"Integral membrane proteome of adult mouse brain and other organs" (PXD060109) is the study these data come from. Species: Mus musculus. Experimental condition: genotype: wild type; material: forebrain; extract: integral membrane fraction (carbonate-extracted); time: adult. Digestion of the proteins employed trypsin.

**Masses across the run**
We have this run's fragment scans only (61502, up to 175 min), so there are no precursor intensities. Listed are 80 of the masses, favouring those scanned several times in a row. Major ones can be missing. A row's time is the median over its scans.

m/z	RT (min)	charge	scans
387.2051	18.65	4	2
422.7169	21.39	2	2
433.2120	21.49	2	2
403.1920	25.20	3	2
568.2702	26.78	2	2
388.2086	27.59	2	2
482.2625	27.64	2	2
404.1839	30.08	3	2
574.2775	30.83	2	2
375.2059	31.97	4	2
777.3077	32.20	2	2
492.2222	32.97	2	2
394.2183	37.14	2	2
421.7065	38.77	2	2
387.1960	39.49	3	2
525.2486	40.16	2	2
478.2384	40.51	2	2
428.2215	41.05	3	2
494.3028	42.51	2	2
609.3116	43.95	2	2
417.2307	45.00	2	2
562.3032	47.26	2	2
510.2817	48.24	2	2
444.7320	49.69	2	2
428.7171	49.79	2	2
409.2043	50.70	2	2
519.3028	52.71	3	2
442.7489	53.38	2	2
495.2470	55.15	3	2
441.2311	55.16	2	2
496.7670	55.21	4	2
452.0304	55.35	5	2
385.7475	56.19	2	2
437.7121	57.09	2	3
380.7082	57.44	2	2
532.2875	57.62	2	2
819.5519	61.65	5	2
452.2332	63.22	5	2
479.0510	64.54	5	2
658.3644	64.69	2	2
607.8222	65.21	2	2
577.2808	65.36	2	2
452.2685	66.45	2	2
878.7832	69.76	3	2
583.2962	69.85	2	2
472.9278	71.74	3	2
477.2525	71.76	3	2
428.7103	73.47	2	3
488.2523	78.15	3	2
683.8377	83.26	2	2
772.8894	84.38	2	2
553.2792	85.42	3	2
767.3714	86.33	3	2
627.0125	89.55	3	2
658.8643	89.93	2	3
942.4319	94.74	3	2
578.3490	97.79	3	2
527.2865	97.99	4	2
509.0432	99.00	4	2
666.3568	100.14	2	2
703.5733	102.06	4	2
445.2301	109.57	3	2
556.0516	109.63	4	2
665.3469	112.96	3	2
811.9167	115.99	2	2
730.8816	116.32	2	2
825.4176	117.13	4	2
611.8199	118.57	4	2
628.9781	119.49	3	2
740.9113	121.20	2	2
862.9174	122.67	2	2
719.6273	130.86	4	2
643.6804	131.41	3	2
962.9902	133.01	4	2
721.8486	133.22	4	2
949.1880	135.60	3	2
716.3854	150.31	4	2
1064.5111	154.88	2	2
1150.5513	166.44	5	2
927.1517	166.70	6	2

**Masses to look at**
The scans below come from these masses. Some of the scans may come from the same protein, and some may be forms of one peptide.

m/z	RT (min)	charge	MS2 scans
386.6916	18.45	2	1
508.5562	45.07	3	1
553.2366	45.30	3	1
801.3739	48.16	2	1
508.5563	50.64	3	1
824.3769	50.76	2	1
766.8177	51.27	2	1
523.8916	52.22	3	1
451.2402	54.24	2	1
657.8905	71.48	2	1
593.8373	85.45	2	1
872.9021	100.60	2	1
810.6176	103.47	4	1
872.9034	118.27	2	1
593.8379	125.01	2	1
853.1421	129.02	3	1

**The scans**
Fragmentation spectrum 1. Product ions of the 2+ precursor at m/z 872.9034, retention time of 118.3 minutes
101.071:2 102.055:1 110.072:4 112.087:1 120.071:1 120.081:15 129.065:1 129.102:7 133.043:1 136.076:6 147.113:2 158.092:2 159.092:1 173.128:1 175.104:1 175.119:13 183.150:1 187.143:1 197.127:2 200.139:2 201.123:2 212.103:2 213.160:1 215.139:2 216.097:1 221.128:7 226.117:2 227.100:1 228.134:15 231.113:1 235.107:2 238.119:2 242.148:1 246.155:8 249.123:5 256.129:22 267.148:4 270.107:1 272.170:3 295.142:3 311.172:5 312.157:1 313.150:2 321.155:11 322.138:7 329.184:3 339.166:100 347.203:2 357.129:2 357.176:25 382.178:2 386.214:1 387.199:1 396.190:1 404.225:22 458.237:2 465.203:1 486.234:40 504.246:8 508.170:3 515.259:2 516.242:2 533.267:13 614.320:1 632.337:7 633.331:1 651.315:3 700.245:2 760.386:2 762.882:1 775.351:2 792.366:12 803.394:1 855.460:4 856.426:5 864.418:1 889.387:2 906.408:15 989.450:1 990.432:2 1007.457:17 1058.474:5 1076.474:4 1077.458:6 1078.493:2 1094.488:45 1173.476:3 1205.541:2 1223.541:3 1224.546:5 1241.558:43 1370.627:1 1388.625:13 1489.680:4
Peaks accounted for:
* 175.119 = y1
* 246.155 = y2
* 347.203 = y3
* 404.225 = y4
* 533.267 = y5
* 632.337 = y6
* 792.366 = y7
* 906.408 = y8
* 1007.457 = y9
* 1094.488 = y10
* 1241.558 = y11
* 1388.625 = y12
* 1489.680 = y13
* 256.129 = b2
* 357.176 = b3
* 504.246 = b4
* 651.315 = b5
* 158.092 = y1-NH3
* 386.214 = y4-H2O
* 387.199 = y4-NH3
* 515.259 = y5-H2O
* 516.242 = y5-NH3
* 614.320 = y6-H2O
* 889.387 = y8-NH3
* 989.450 = y9-H2O
* 990.432 = y9-NH3
* 1076.474 = y10-H2O
* 1077.458 = y10-NH3
* 1223.541 = y11-H2O
* 238.119 = b2-H2O
* 339.166 = b3-H2O
* 486.234 = b4-H2O
* 228.134 = a2
* 329.184 = a3
* 187.143 = int IT-CO
* 197.127 = int IT-H2O
* 215.139 = int IT
* 216.097 = int TN
* 221.128 = int TF-CO
* 231.113 = int TF-H2O
* 235.107 = int FS
* 249.123 = int TF
* 267.148 = int FF-CO
* 295.142 = int FF
* 382.178 = int FFS
* 396.190 = int TFF
* 102.055 = Imm-E
* 112.087 = Imm-R-NH3
* 120.081 = Imm-F
* 133.043 = Imm-C(cam)
* 1224.546 = y11-H2O M+1
Rank 1: [Formyl]-NITFFSTNC[Carbamidomethyl]VEGTAR, high, 90%
Protein: Sodium/potassium-transporting ATPase subunit alpha-3 (Atp1a3, Q6PIC6)

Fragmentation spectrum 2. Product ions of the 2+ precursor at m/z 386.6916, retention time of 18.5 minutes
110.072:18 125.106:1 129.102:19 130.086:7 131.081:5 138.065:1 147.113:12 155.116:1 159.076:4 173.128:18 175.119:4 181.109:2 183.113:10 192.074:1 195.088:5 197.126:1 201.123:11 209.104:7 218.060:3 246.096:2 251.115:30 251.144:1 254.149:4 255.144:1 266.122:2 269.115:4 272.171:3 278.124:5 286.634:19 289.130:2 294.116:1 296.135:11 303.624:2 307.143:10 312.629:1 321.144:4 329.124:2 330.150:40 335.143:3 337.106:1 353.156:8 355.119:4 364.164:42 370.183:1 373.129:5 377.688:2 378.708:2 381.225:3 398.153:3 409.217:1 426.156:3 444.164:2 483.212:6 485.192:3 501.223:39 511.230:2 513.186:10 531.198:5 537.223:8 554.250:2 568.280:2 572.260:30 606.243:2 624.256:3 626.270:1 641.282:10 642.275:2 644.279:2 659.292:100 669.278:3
Peaks accounted for:
* 147.113 = y1
* 307.143 = y2
* 364.164 = y3
* 501.223 = y4
* 251.115 = y4++
* 572.260 = y5
* 286.634 = y5++
* 659.292 = y6
* 330.150 = y6++
* 201.123 = b2
* 409.217 = b4
* 626.270 = b6
* 129.102 = y1-H2O
* 130.086 = y1-NH3
* 289.130 = y2-H2O
* 483.212 = y4-H2O
* 641.282 = y6-H2O
* 321.144 = y6-H2O++
* 183.113 = b2-H2O
* 254.149 = b3-H2O
* 173.128 = a2
* 381.225 = a4
* 377.688 = precursor-H2O++
* 131.081 = int SA-CO
* 159.076 = int SA
* 181.109 = int AH-CO
* 195.088 = int HG
* 209.104 = int AH
* 218.060 = int GC[Carbamidomethyl]
* 278.124 = int SAH-H2O
* 296.135 = int SAH
* 353.156 = int SAHG
* 355.119 = int HGC[Carbamidomethyl]
* 426.156 = int AHGC[Carbamidomethyl]
* 110.072 = Imm-H
Rank 1: ISAHGC[Carbamidomethyl]K, very high, 99%
Protein: Sodium/potassium-transporting ATPase subunit alpha-3 (Atp1a3, Q6PIC6)

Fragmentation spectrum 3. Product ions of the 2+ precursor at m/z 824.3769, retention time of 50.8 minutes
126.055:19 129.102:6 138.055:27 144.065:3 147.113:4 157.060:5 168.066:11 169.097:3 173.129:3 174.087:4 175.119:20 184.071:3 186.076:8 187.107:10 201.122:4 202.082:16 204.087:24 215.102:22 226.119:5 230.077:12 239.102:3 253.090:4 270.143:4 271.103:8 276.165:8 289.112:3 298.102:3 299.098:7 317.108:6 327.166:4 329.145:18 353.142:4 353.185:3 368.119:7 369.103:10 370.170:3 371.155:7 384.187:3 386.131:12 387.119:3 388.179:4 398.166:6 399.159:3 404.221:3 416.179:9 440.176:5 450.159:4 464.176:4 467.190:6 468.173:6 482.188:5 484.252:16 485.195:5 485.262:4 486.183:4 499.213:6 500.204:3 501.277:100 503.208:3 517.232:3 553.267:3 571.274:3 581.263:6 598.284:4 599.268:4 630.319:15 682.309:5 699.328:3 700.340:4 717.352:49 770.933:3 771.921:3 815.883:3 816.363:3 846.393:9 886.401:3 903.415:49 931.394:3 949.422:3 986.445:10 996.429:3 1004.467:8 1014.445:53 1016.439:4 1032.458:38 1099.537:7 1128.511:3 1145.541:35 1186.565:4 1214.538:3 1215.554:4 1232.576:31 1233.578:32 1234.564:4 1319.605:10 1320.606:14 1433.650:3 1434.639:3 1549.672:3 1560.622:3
Peaks accounted for:
* 175.119 = y1
* 276.165 = y2
* 404.221 = y3
* 501.277 = y4
* 630.319 = y5
* 717.352 = y6
* 846.393 = y7
* 903.415 = y8
* 1032.458 = y9
* 1145.541 = y10
* 1232.576 = y11
* 1319.605 = y12
* 1433.650 = y13
* 215.102 = b2
* 329.145 = b3
* 416.179 = b4
* 503.208 = b5
* 931.394 = b9
* 484.252 = y4-NH3
* 1014.445 = y9-H2O
* 1128.511 = y10-NH3
* 1215.554 = y11-NH3
* 398.166 = b4-H2O
* 485.195 = b5-H2O
* 486.183 = b5-NH3
* 598.284 = b6-H2O
* 599.268 = b6-NH3
* 187.107 = a2
* 388.179 = a4
* 173.129 = int SL-CO
* 174.087 = int NS-CO
* 184.071 = int NS-H2O
* 201.122 = int SL
* 202.082 = int NS
* 226.119 = int PQ
* 230.077 = int DN
* 271.103 = int NSS-H2O
* 289.112 = int NSS
* 299.098 = int DNS-H2O
* 317.108 = int DNS
* 327.166 = int PQT
* 1233.578 = y11 M+1
* 1320.606 = y12 M+1
Rank 1: VDNSSLT[Formyl]GESEPQTR, high, 90%
Protein: Sodium/potassium-transporting ATPase subunit alpha-3 (Atp1a3, Q6PIC6) (or a close relative)

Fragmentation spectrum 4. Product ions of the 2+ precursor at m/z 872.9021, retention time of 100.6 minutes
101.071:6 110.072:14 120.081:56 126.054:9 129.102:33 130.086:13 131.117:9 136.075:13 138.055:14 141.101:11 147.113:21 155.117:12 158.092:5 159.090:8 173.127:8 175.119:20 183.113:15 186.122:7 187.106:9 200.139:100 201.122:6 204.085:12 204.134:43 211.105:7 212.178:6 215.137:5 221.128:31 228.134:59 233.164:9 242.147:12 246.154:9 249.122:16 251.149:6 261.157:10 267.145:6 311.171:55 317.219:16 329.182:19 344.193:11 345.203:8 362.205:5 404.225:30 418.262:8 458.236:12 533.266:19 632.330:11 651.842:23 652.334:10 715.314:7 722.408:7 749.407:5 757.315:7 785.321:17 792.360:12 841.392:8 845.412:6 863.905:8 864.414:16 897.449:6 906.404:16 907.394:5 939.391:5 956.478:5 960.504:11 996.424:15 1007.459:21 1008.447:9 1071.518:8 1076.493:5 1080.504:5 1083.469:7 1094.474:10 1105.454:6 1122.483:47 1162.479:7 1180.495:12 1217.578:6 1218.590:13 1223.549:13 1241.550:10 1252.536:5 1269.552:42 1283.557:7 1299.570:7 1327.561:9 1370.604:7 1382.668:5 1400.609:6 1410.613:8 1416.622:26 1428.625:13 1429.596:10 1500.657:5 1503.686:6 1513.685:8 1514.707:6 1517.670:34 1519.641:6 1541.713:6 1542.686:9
Same precursor as scan 1, but 18 min earlier. A modification may sit on another residue here, which would move the fragments between the two sites. Recurring here: that scan's y1, y2, y4, y5, y6, y7, y8 and y9.
Peaks accounted for:
* 175.119 = y1
* 246.154 = y2
* 404.225 = y4
* 533.266 = y5
* 632.330 = y6
* 792.360 = y7
* 906.404 = y8
* 1007.459 = y9
* 1122.483 = y10
* 1269.552 = y11
* 1416.622 = y12
* 1517.670 = y13
* 228.134 = b2
* 329.182 = b3
* 158.092 = y1-NH3
* 1105.454 = y10-NH3
* 1252.536 = y11-NH3
* 1500.657 = y13-NH3
* 211.105 = b2-NH3
* 311.171 = b3-H2O
* 458.236 = b4-H2O
* 200.139 = a2
* 863.905 = precursor-H2O++
* 215.137 = int IT
* 221.128 = int TF-CO
* 249.122 = int TF
* 362.205 = int ITF
* 120.081 = Imm-F
* 864.414 = precursor-H2O++ M+1
Rank 1: NITFFS[Formyl]TNC[Carbamidomethyl]VEGTAR, high, 90%
Protein: Sodium/potassium-transporting ATPase subunit alpha-3 (Atp1a3, Q6PIC6)

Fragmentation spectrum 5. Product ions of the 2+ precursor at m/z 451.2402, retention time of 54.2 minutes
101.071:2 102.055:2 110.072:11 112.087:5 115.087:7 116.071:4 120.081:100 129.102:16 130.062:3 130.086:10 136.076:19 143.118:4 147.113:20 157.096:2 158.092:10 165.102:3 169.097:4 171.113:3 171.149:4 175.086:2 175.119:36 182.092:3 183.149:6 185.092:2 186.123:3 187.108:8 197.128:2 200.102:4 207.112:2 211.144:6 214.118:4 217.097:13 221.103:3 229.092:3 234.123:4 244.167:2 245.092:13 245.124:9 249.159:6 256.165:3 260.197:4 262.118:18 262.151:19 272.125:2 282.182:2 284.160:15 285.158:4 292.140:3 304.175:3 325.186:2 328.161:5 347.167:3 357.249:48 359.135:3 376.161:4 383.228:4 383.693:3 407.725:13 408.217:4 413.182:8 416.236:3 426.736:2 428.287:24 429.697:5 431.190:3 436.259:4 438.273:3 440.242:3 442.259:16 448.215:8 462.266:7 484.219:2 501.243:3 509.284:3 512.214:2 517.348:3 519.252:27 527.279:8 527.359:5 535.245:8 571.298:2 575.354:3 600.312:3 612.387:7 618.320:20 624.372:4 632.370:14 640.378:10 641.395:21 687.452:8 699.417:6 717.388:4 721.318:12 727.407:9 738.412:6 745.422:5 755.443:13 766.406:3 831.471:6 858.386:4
Peaks accounted for:
* 175.119 = y1
* 347.167 = y3
* 448.215 = y4
* 519.252 = y5
* 618.320 = y6
* 717.388 = y7
* 185.092 = b2
* 284.160 = b3
* 383.228 = b4
* 158.092 = y1-NH3
* 431.190 = y4-NH3
* 501.243 = y5-H2O
* 600.312 = y6-H2O
* 436.259 = b5-H2O
* 157.096 = a2
* 256.165 = a3
* 112.087 = Imm-R-NH3
Rank 1: [Formyl]-GVVVATGDR, high, 90%
Protein: Sodium/potassium-transporting ATPase subunit alpha-3 (Atp1a3, Q6PIC6)

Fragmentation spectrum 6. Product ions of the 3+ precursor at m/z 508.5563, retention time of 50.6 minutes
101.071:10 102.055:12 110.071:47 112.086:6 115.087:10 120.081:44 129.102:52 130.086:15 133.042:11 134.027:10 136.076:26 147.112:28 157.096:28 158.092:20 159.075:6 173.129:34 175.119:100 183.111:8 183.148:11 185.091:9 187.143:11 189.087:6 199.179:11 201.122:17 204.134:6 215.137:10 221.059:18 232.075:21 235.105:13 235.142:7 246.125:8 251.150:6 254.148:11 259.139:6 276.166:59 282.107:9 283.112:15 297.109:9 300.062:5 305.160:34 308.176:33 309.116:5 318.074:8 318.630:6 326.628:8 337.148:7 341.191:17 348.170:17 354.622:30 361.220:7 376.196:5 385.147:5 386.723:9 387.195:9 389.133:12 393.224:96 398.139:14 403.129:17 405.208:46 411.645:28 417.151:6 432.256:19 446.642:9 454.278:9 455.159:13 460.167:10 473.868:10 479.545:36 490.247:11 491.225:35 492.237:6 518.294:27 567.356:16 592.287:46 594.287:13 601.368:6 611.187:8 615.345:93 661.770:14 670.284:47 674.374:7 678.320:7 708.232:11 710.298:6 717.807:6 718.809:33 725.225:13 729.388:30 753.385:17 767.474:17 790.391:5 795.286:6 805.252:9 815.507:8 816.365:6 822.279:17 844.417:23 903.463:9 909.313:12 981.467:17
Peaks accounted for:
* 175.119 = y1
* 276.166 = y2
* 405.208 = y3
* 518.294 = y4
* 615.345 = y5
* 308.176 = y5++
* 729.388 = y6
* 844.417 = y7
* 981.467 = y8
* 670.284 = y11++
* 718.809 = y12++
* 479.545 = y12+++
* 185.091 = b2
* 282.107 = b3
* 398.139 = b7++
* 909.313 = b8
* 455.159 = b8++
* 158.092 = y1-NH3
* 259.139 = y2-NH3
* 387.195 = y3-H2O
* 661.770 = y11-NH3++
* 710.298 = y12-NH3++
* 389.133 = b7-H2O++
* 446.642 = b8-NH3++
* 157.096 = a2
* 102.055 = Imm-E
* 110.071 = Imm-H
* 112.086 = Imm-R-NH3
* 133.042 = Imm-C(cam)
Rank 1: SPD[Dehydrated]C[Carbamidomethyl]THDNPLETR, low, 55%; alternatively SPDC[Carbamidomethyl]T[Dehydrated]HDNPLETR, very low, 35%
The fragments leave the site open.
Protein: Sodium/potassium-transporting ATPase subunit alpha-3 (Atp1a3, Q6PIC6)

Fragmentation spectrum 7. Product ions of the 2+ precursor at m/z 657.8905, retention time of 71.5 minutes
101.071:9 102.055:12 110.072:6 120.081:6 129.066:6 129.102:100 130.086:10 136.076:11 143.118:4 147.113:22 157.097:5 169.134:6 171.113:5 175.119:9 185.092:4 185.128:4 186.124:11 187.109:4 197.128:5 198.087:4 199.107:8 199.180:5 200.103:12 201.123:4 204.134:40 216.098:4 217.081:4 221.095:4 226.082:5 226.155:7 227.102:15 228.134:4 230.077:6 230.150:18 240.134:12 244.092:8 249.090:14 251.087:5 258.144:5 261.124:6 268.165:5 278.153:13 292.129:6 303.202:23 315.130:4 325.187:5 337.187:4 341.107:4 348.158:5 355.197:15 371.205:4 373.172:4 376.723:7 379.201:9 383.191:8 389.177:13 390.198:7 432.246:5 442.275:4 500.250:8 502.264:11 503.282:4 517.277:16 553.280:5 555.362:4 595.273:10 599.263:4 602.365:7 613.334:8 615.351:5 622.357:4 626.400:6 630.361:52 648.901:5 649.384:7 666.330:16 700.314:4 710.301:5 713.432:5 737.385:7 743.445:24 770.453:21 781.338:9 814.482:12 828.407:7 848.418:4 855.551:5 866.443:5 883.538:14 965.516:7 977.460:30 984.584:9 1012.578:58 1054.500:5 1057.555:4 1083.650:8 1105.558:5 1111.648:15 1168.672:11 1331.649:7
Peaks accounted for:
* 147.113 = y1
* 204.134 = y2
* 303.202 = y3
* 432.246 = y4
* 442.275 = b4
* 555.362 = b5
* 626.400 = b6
* 713.432 = b7
* 770.453 = b8
* 883.538 = b9
* 1012.578 = b10
* 1111.648 = b11
* 1168.672 = b12
* 129.102 = y1-H2O
* 130.086 = y1-NH3
* 186.124 = y2-H2O
* 187.109 = y2-NH3
* 376.723 = b8-H2O++
* 984.584 = a10
* 1083.650 = a11
* 649.384 = precursor-NH3++
* 198.087 = int ASG-H2O
* 216.098 = int ASG
* 240.134 = int SGL-H2O
* 258.144 = int SGL
* 102.055 = Imm-E
Rank 1: RIATLASGLEVGK, very high, 99%
Protein: Sodium/potassium-transporting ATPase subunit alpha-3 (Atp1a3, Q6PIC6)

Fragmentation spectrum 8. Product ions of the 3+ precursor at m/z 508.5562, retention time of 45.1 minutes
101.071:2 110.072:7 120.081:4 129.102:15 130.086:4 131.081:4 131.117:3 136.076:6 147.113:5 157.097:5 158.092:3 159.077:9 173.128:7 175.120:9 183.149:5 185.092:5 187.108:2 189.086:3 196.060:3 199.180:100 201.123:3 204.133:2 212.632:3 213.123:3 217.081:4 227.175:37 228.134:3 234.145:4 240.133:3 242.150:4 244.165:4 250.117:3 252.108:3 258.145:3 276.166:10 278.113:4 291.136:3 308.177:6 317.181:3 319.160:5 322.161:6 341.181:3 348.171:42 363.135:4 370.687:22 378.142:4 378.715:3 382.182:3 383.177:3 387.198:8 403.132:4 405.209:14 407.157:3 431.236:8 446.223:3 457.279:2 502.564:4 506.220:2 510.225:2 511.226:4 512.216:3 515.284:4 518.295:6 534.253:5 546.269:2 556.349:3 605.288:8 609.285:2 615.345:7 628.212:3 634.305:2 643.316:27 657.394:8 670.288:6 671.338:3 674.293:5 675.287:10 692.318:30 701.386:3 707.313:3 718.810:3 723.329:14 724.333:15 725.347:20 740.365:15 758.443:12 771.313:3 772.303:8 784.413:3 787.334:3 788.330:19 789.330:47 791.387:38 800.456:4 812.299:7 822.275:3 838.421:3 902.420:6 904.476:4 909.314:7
Peaks accounted for:
* 175.120 = y1
* 276.166 = y2
* 405.209 = y3
* 518.295 = y4
* 615.345 = y5
* 308.177 = y5++
* 670.288 = y11++
* 718.810 = y12++
* 185.092 = b2
* 909.314 = b8
* 158.092 = y1-NH3
* 387.198 = y3-H2O
* 157.097 = a2
* 110.072 = Imm-H
Rank 1: SPDC[Carbamidomethyl]THD[Dehydrated]NPLETR, very low, 15%; alternatively SPD[Dehydrated]C[Carbamidomethyl]THDNPLETR, very low, 10%; alternatively SPDC[Carbamidomethyl]T[Dehydrated]HDNPLETR, very low, 10%
The fragments leave the site open.
Protein: Sodium/potassium-transporting ATPase subunit alpha-3 (Atp1a3, Q6PIC6), if the peptide is right

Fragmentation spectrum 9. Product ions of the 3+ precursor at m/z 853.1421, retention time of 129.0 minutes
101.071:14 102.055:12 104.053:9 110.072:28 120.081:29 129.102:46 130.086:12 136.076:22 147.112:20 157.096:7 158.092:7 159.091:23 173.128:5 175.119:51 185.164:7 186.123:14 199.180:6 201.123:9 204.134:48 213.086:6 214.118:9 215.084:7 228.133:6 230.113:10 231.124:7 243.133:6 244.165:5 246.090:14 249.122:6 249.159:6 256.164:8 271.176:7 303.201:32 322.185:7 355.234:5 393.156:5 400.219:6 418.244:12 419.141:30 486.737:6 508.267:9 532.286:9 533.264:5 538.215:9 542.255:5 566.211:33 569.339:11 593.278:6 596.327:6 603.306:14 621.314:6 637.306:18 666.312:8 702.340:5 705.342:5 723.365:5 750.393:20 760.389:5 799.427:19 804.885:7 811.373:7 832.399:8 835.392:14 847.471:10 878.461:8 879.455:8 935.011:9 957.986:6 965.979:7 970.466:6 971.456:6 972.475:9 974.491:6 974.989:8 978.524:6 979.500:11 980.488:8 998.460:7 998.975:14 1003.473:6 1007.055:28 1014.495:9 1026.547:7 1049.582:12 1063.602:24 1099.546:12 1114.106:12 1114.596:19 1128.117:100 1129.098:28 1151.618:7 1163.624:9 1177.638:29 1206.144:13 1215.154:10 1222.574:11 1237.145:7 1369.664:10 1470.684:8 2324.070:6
Compared with scan 7, this peptide measures about 1242.64 Da heavier. The peaks in common include scan 7's y1, y2 and y3.
Peaks accounted for:
* 147.112 = y1
* 204.134 = y2
* 303.201 = y3
* 1151.618 = y23++
* 157.096 = b2
* 256.164 = b3
* 355.234 = b4
* 935.011 = b19++
* 978.524 = b20++
* 1007.055 = b21++
* 1063.602 = b22++
* 1128.117 = b23++
* 1177.638 = b24++
* 1206.144 = b25++
* 130.086 = y1-NH3
* 186.123 = y2-H2O
* 129.102 = a2
* 847.471 = precursor-NH3+++
* 230.113 = int ATG
* 102.055 = Imm-E
* 104.053 = Imm-M
Rank 1: GVVVATGDRTVMGRIATLASGLEVGK, high, 90%
Protein: Sodium/potassium-transporting ATPase subunit alpha-3 (Atp1a3, Q6PIC6)

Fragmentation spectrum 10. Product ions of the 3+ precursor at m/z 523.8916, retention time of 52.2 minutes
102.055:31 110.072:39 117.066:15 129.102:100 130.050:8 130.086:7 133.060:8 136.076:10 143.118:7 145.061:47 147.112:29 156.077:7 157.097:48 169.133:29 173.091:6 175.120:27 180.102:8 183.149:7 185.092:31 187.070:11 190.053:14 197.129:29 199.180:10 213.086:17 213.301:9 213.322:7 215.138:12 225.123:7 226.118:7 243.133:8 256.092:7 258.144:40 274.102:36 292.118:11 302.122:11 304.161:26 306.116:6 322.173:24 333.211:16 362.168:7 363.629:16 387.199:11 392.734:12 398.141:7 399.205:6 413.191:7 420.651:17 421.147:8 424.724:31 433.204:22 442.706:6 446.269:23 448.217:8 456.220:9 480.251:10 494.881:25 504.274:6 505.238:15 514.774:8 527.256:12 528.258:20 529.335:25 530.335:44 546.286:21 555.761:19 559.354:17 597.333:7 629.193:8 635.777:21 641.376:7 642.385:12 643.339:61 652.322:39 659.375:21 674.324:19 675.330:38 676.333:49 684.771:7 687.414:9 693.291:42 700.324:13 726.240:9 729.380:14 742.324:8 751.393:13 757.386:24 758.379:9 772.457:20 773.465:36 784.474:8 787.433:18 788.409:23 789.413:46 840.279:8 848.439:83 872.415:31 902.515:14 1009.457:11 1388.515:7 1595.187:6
Peaks accounted for:
* 175.120 = y1
* 304.161 = y2
* 433.204 = y3
* 546.286 = y4
* 643.339 = y5
* 322.173 = y5++
* 757.386 = y6
* 872.415 = y7
* 505.238 = y8++
* 555.761 = y9++
* 635.777 = y10++
* 693.291 = y11++
* 494.881 = y12+++
* 185.092 = b2
* 684.771 = y11-NH3++
* 398.141 = b7-H2O++
* 157.097 = a2
* 102.055 = Imm-E
* 110.072 = Imm-H
Rank 1: SPDC[Carbamidomethyl]THDNPLET[Formyl]R, high, 90%
Protein: Sodium/potassium-transporting ATPase subunit alpha-3 (Atp1a3, Q6PIC6)

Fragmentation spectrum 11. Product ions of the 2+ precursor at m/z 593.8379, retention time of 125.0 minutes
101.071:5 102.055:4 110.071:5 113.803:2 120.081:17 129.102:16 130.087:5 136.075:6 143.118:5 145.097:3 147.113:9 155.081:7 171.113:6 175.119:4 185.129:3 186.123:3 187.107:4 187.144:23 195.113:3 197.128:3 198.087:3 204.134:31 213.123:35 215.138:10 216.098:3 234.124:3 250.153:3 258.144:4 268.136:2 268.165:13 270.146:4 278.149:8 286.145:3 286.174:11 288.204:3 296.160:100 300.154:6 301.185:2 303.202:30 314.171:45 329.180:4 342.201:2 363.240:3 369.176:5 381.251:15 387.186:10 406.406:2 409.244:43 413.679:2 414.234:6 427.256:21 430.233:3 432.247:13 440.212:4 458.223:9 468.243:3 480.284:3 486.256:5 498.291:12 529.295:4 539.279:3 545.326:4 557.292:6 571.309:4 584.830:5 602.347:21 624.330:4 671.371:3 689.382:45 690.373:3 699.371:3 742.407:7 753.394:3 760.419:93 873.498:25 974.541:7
Against scan 7, this peptide measures about 128.11 Da lighter. The peaks in common include scan 7's y1, y2, y3 and y4. Shifted by that mass: scan 7's b4 to 314.171 (b3 here), b5 to 427.256 (b4 here), b6 to 498.291 (b5 here).
Peaks accounted for:
* 147.113 = y1
* 204.134 = y2
* 303.202 = y3
* 432.247 = y4
* 545.326 = y5
* 602.347 = y6
* 689.382 = y7
* 760.419 = y8
* 873.498 = y9
* 974.541 = y10
* 213.123 = b2
* 314.171 = b3
* 427.256 = b4
* 498.291 = b5
* 129.102 = y1-H2O
* 130.087 = y1-NH3
* 186.123 = y2-H2O
* 187.107 = y2-NH3
* 414.234 = y4-H2O
* 671.371 = y7-H2O
* 742.407 = y8-H2O
* 195.113 = b2-H2O
* 296.160 = b3-H2O
* 409.244 = b4-H2O
* 480.284 = b5-H2O
* 624.330 = b7-H2O
* 185.129 = a2
* 286.174 = a3
* 584.830 = precursor-H2O++
* 143.118 = int GL-CO
* 171.113 = int GL
* 187.144 = int TL-CO
* 197.128 = int TL-H2O
* 198.087 = int ASG-H2O
* 215.138 = int TL
* 216.098 = int ASG
* 258.144 = int SGL
* 300.154 = int GLE
* 329.180 = int LASG
* 342.201 = int LEV
* 387.186 = int SGLE
* 102.055 = Imm-E
Rank 1: [Formyl]-IATLASGLEVGK, high, 90%
Protein: Sodium/potassium-transporting ATPase subunit alpha-3 (Atp1a3, Q6PIC6)

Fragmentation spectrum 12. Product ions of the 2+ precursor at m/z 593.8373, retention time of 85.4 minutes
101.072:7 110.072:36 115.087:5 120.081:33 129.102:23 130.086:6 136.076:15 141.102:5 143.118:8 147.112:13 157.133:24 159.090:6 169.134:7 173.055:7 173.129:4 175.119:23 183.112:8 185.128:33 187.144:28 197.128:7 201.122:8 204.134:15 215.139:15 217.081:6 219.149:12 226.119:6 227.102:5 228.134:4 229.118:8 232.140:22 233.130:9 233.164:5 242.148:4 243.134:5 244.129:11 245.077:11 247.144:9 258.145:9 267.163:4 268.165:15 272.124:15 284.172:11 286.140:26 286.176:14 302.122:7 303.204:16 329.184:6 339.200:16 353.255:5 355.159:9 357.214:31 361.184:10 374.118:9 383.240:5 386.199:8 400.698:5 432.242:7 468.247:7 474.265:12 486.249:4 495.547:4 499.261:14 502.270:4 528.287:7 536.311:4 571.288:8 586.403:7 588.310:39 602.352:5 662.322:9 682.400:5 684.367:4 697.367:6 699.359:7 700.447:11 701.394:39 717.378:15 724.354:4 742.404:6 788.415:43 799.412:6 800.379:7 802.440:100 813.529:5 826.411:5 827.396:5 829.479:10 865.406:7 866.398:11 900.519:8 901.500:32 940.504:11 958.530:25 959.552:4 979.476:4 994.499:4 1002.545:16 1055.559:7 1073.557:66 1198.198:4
Same precursor as scan 11, but 40 min earlier. A modification may sit on another residue here, which would move the fragments between the two sites. The peaks in common include that scan's y1, y2, y3, y4 and y6.
Peaks accounted for:
* 147.112 = y1
* 204.134 = y2
* 303.204 = y3
* 432.242 = y4
* 602.352 = y6
* 717.378 = y7
* 788.415 = y8
* 901.500 = y9
* 1002.545 = y10
* 185.128 = b2
* 286.176 = b3
* 129.102 = y1-H2O
* 130.086 = y1-NH3
* 699.359 = y7-H2O
* 386.199 = y8-NH3++
* 528.287 = y11-H2O++
* 268.165 = b3-H2O
* 157.133 = a2
* 286.140 = int S[Formyl]GL
* 357.214 = int ATLA
Rank 1: IATLAS[Formyl]GLEVGK, high, 90%
Protein: Sodium/potassium-transporting ATPase subunit alpha-3 (Atp1a3, Q6PIC6)

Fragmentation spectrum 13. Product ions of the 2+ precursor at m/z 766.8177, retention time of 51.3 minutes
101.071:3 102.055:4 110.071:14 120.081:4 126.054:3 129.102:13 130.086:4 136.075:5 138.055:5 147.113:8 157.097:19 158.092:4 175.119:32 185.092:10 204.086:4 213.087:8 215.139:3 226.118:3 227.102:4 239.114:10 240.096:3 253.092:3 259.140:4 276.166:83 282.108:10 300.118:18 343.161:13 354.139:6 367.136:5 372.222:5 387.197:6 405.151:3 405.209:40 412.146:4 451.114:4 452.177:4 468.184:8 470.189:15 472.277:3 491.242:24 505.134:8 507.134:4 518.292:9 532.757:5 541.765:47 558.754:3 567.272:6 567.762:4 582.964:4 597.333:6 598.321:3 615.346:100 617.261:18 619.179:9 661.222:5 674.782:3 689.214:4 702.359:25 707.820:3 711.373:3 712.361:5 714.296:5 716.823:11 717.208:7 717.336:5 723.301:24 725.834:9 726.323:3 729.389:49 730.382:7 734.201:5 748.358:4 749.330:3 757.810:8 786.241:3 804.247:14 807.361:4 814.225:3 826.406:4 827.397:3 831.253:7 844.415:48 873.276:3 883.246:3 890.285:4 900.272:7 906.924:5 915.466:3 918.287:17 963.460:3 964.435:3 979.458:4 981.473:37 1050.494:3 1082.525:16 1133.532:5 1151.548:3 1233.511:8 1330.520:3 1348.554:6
Against scan 10, the neutral mass is about 37.03 Da lighter. The peaks in common include scan 10's b2 and y1. Shifted by that mass, divided by the ion's charge: scan 10's y10++ to 617.261.
Peaks accounted for:
* 175.119 = y1
* 276.166 = y2
* 405.209 = y3
* 518.292 = y4
* 615.346 = y5
* 729.389 = y6
* 844.415 = y7
* 981.473 = y8
* 491.242 = y8++
* 1082.525 = y9
* 541.765 = y9++
* 1233.511 = y10
* 617.261 = y10++
* 1348.554 = y11
* 723.301 = y12++
* 185.092 = b2
* 300.118 = b3
* 451.114 = b4
* 689.214 = b6
* 804.247 = b7
* 918.287 = b8
* 158.092 = y1-NH3
* 259.140 = y2-NH3
* 387.197 = y3-H2O
* 597.333 = y5-H2O
* 598.321 = y5-NH3
* 711.373 = y6-H2O
* 712.361 = y6-NH3
* 826.406 = y7-H2O
* 963.460 = y8-H2O
* 532.757 = y9-H2O++
* 1330.520 = y11-H2O
* 714.296 = y12-H2O++
* 282.108 = b3-H2O
* 786.241 = b7-H2O
* 900.272 = b8-H2O
* 157.097 = a2
* 661.222 = a6
* 757.810 = precursor-H2O++
* 213.087 = int PD
* 239.114 = int TH
* 253.092 = int HD
* 354.139 = int THD
* 367.136 = int HDN
* 468.184 = int THDN
* 505.134 = int DC[Trioxidation]TH
* 102.055 = Imm-E
* 110.071 = Imm-H
Rank 1: SPDC[Trioxidation]THDNPLETR, high, 90%
Protein: Sodium/potassium-transporting ATPase subunit alpha-3 (Atp1a3, Q6PIC6)

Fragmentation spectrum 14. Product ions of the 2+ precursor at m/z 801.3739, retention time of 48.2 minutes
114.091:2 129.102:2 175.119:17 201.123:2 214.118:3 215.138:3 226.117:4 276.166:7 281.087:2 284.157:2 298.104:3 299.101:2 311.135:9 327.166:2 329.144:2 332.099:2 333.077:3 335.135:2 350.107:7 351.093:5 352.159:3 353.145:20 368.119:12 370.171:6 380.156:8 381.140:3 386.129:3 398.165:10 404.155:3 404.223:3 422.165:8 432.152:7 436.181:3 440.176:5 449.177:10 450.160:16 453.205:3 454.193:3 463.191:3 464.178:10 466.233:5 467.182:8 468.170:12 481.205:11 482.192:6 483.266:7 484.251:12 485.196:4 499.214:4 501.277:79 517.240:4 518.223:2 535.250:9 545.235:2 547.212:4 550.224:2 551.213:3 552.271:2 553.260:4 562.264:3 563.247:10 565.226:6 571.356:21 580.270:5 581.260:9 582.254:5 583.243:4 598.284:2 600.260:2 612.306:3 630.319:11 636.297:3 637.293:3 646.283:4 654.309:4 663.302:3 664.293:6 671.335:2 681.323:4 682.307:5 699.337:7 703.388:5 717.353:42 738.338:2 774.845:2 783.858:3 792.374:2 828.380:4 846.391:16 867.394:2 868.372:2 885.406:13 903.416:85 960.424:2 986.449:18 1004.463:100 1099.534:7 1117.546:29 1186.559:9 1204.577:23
Relative to scan 3, this peptide measures about 46.01 Da lighter. Shared peaks include scan 3's y1, y2, y3, y4, y5, y6, y7 and y8. Shifted by that mass: that scan's b9 to 885.406.
Peaks accounted for:
* 175.119 = y1
* 276.166 = y2
* 404.223 = y3
* 501.277 = y4
* 630.319 = y5
* 717.353 = y6
* 846.391 = y7
* 903.416 = y8
* 1004.463 = y9
* 1117.546 = y10
* 1204.577 = y11
* 637.293 = y12++
* 329.144 = b3
* 398.165 = b4
* 485.196 = b5
* 598.284 = b6
* 699.337 = b7
* 885.406 = b9
* 483.266 = y4-H2O
* 484.251 = y4-NH3
* 612.306 = y5-H2O
* 828.380 = y7-H2O
* 986.449 = y9-H2O
* 1099.534 = y10-H2O
* 1186.559 = y11-H2O
* 311.135 = b3-H2O
* 380.156 = b4-H2O
* 381.140 = b4-NH3
* 467.182 = b5-H2O
* 468.170 = b5-NH3
* 580.270 = b6-H2O
* 581.260 = b6-NH3
* 681.323 = b7-H2O
* 682.307 = b7-NH3
* 738.338 = b8-H2O
* 867.394 = b9-H2O
* 868.372 = b9-NH3
* 370.171 = a4
* 671.335 = a7
* 792.374 = precursor-H2O++
* 201.123 = int SL
* 215.138 = int LT
* 226.117 = int PQ
* 327.166 = int PQT
* 386.129 = int DNS[Dehydrated]S
Rank 1: VDNS[Dehydrated]SLTGESEPQTR, low, 55%; alternatively VD[Dehydrated]NSSLTGESEPQTR, very low, 30%
The fragments leave the site open.
Protein: Sodium/potassium-transporting ATPase subunit alpha-3 (Atp1a3, Q6PIC6) (or a close relative)

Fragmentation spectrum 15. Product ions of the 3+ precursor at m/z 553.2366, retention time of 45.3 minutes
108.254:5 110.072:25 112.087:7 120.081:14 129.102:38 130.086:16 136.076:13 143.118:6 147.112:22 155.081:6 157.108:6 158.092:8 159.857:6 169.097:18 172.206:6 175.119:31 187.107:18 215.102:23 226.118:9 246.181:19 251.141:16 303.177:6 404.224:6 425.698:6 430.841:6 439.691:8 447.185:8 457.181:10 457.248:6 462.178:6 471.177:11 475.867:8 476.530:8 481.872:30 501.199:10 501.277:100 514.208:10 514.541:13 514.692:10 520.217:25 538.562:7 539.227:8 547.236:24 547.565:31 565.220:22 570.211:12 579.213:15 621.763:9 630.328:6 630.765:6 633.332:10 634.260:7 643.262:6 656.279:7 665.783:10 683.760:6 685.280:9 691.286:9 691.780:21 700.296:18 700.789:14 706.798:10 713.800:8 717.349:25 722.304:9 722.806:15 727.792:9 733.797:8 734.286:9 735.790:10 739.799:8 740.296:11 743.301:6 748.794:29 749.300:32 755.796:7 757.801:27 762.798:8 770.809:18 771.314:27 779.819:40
Compared with scan 3, this peptide measures about 9.95 Da heavier. Shared peaks include that scan's b2, y1, y3, y4 and y5.
Peaks accounted for:
* 175.119 = y1
* 404.224 = y3
* 501.277 = y4
* 251.141 = y4++
* 630.328 = y5
* 471.177 = y8++
* 621.763 = y11++
* 722.304 = y13++
* 481.872 = y13+++
* 779.819 = y14++
* 520.217 = y14+++
* 215.102 = b2
* 717.349 = b7
* 157.108 = y1-H2O
* 158.092 = y1-NH3
* 462.178 = y8-H2O++
* 656.279 = y12-H2O++
* 713.800 = y13-NH3++
* 770.809 = y14-H2O++
* 771.314 = y14-NH3++
* 187.107 = a2
* 547.236 = precursor-H2O+++
* 547.565 = precursor-NH3+++
* 112.087 = Imm-R-NH3
* 722.806 = y13++ M+1
Rank 1: VDNSSLTGESEPQTR + a calcium ion in place of two protons (+37.947 Da) (site open), high, 90%
Protein: Sodium/potassium-transporting ATPase subunit alpha-3 (Atp1a3, Q6PIC6) (or a close relative)

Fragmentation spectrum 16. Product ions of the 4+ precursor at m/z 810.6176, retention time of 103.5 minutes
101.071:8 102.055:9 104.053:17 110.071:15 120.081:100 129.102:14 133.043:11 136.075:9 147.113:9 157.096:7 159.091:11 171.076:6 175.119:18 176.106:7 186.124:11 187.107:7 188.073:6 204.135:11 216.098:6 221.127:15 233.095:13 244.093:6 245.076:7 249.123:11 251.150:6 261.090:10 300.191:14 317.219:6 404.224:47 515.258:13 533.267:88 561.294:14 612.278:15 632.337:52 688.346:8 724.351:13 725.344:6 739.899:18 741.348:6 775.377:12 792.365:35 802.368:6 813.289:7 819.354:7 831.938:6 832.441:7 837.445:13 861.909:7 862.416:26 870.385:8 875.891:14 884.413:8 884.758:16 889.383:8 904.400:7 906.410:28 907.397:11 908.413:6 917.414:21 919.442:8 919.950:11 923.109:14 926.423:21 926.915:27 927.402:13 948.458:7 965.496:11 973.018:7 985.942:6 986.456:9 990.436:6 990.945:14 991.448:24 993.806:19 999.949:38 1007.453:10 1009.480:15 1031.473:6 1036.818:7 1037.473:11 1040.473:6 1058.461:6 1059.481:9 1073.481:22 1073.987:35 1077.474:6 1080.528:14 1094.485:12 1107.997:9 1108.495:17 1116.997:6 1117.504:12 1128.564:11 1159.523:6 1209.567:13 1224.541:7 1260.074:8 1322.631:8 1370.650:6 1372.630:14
Against scan 1, the neutral mass is about 1494.65 Da heavier. Shared peaks include scan 1's y1, y4, y5, y6, y7, y8, y9 and y10.
Peaks accounted for:
* 175.119 = y1
* 404.224 = y4
* 533.267 = y5
* 632.337 = y6
* 792.365 = y7
* 906.410 = y8
* 1007.453 = y9
* 1094.485 = y10
* 813.289 = b7
* 819.354 = b14++
* 875.891 = b15++
* 926.423 = b16++
* 999.949 = b17++
* 1073.481 = b18++
* 1116.997 = b19++
* 1224.541 = b21++
* 515.258 = y5-H2O
* 889.383 = y8-NH3
* 990.436 = y9-NH3
* 1077.474 = y10-NH3
* 612.278 = y11-H2O++
* 917.414 = b16-H2O++
* 990.945 = b17-H2O++
* 991.448 = b17-NH3++
* 1107.997 = b19-H2O++
* 1108.495 = b19-NH3++
* 157.096 = a2
* 216.098 = int TN
* 221.127 = int TF-CO
* 249.123 = int TF
* 102.055 = Imm-E
* 110.071 = Imm-H
* 120.081 = Imm-F
* 133.043 = Imm-C(cam)
* 1073.987 = b18++ M+1
* 1117.504 = b19++ M+1
Rank 1: SPDC[Carbamidomethyl]THDNPLETRNITFFSTNC[Carbamidomethyl]VEGTAR, high, 90%
Protein: Sodium/potassium-transporting ATPase subunit alpha-3 (Atp1a3, Q6PIC6)

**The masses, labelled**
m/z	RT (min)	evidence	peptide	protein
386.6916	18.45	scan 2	ISAHGC[Carbamidomethyl]K	Atp1a3
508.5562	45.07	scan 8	SPDC[Carbamidomethyl]THD[Dehydrated]NPLETR (only a guess)	Atp1a3, if the peptide is right
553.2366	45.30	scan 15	VDNSSLTGESEPQTR, carrying a calcium ion in place of two protons (+37.947 Da) at an undetermined site	Atp1a3 (or a close relative)
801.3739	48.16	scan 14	VDNS[Dehydrated]SLTGESEPQTR (site uncertain)	Atp1a3 (or a close relative)
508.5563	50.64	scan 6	SPD[Dehydrated]C[Carbamidomethyl]THDNPLETR (site uncertain)	Atp1a3
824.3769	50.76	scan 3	VDNSSLT[Formyl]GESEPQTR	Atp1a3 (or a close relative)
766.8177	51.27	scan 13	SPDC[Trioxidation]THDNPLETR	Atp1a3
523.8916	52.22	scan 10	SPDC[Carbamidomethyl]THDNPLET[Formyl]R	Atp1a3
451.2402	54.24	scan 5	[Formyl]-GVVVATGDR	Atp1a3
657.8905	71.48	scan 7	RIATLASGLEVGK	Atp1a3
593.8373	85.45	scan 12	IATLAS[Formyl]GLEVGK	Atp1a3
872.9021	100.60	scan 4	NITFFS[Formyl]TNC[Carbamidomethyl]VEGTAR	Atp1a3
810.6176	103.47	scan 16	SPDC[Carbamidomethyl]THDNPLETRNITFFSTNC[Carbamidomethyl]VEGTAR	Atp1a3
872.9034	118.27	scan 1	[Formyl]-NITFFSTNC[Carbamidomethyl]VEGTAR	Atp1a3
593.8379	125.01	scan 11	[Formyl]-IATLASGLEVGK	Atp1a3
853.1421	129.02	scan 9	GVVVATGDRTVMGRIATLASGLEVGK	Atp1a3

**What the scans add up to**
- Scans 1, 2, 3, 4, 5, 6, 7, 9, 10, 11, 12, 13, 14, 15 and 16: 9 peptides of Sodium/potassium-transporting ATPase subunit alpha-3 (Atp1a3, Q6PIC6). These scans cover residues 196-271 of its 1013 residues. 1 of the peptides could also come from a close relative. Scan 8 may belong here too.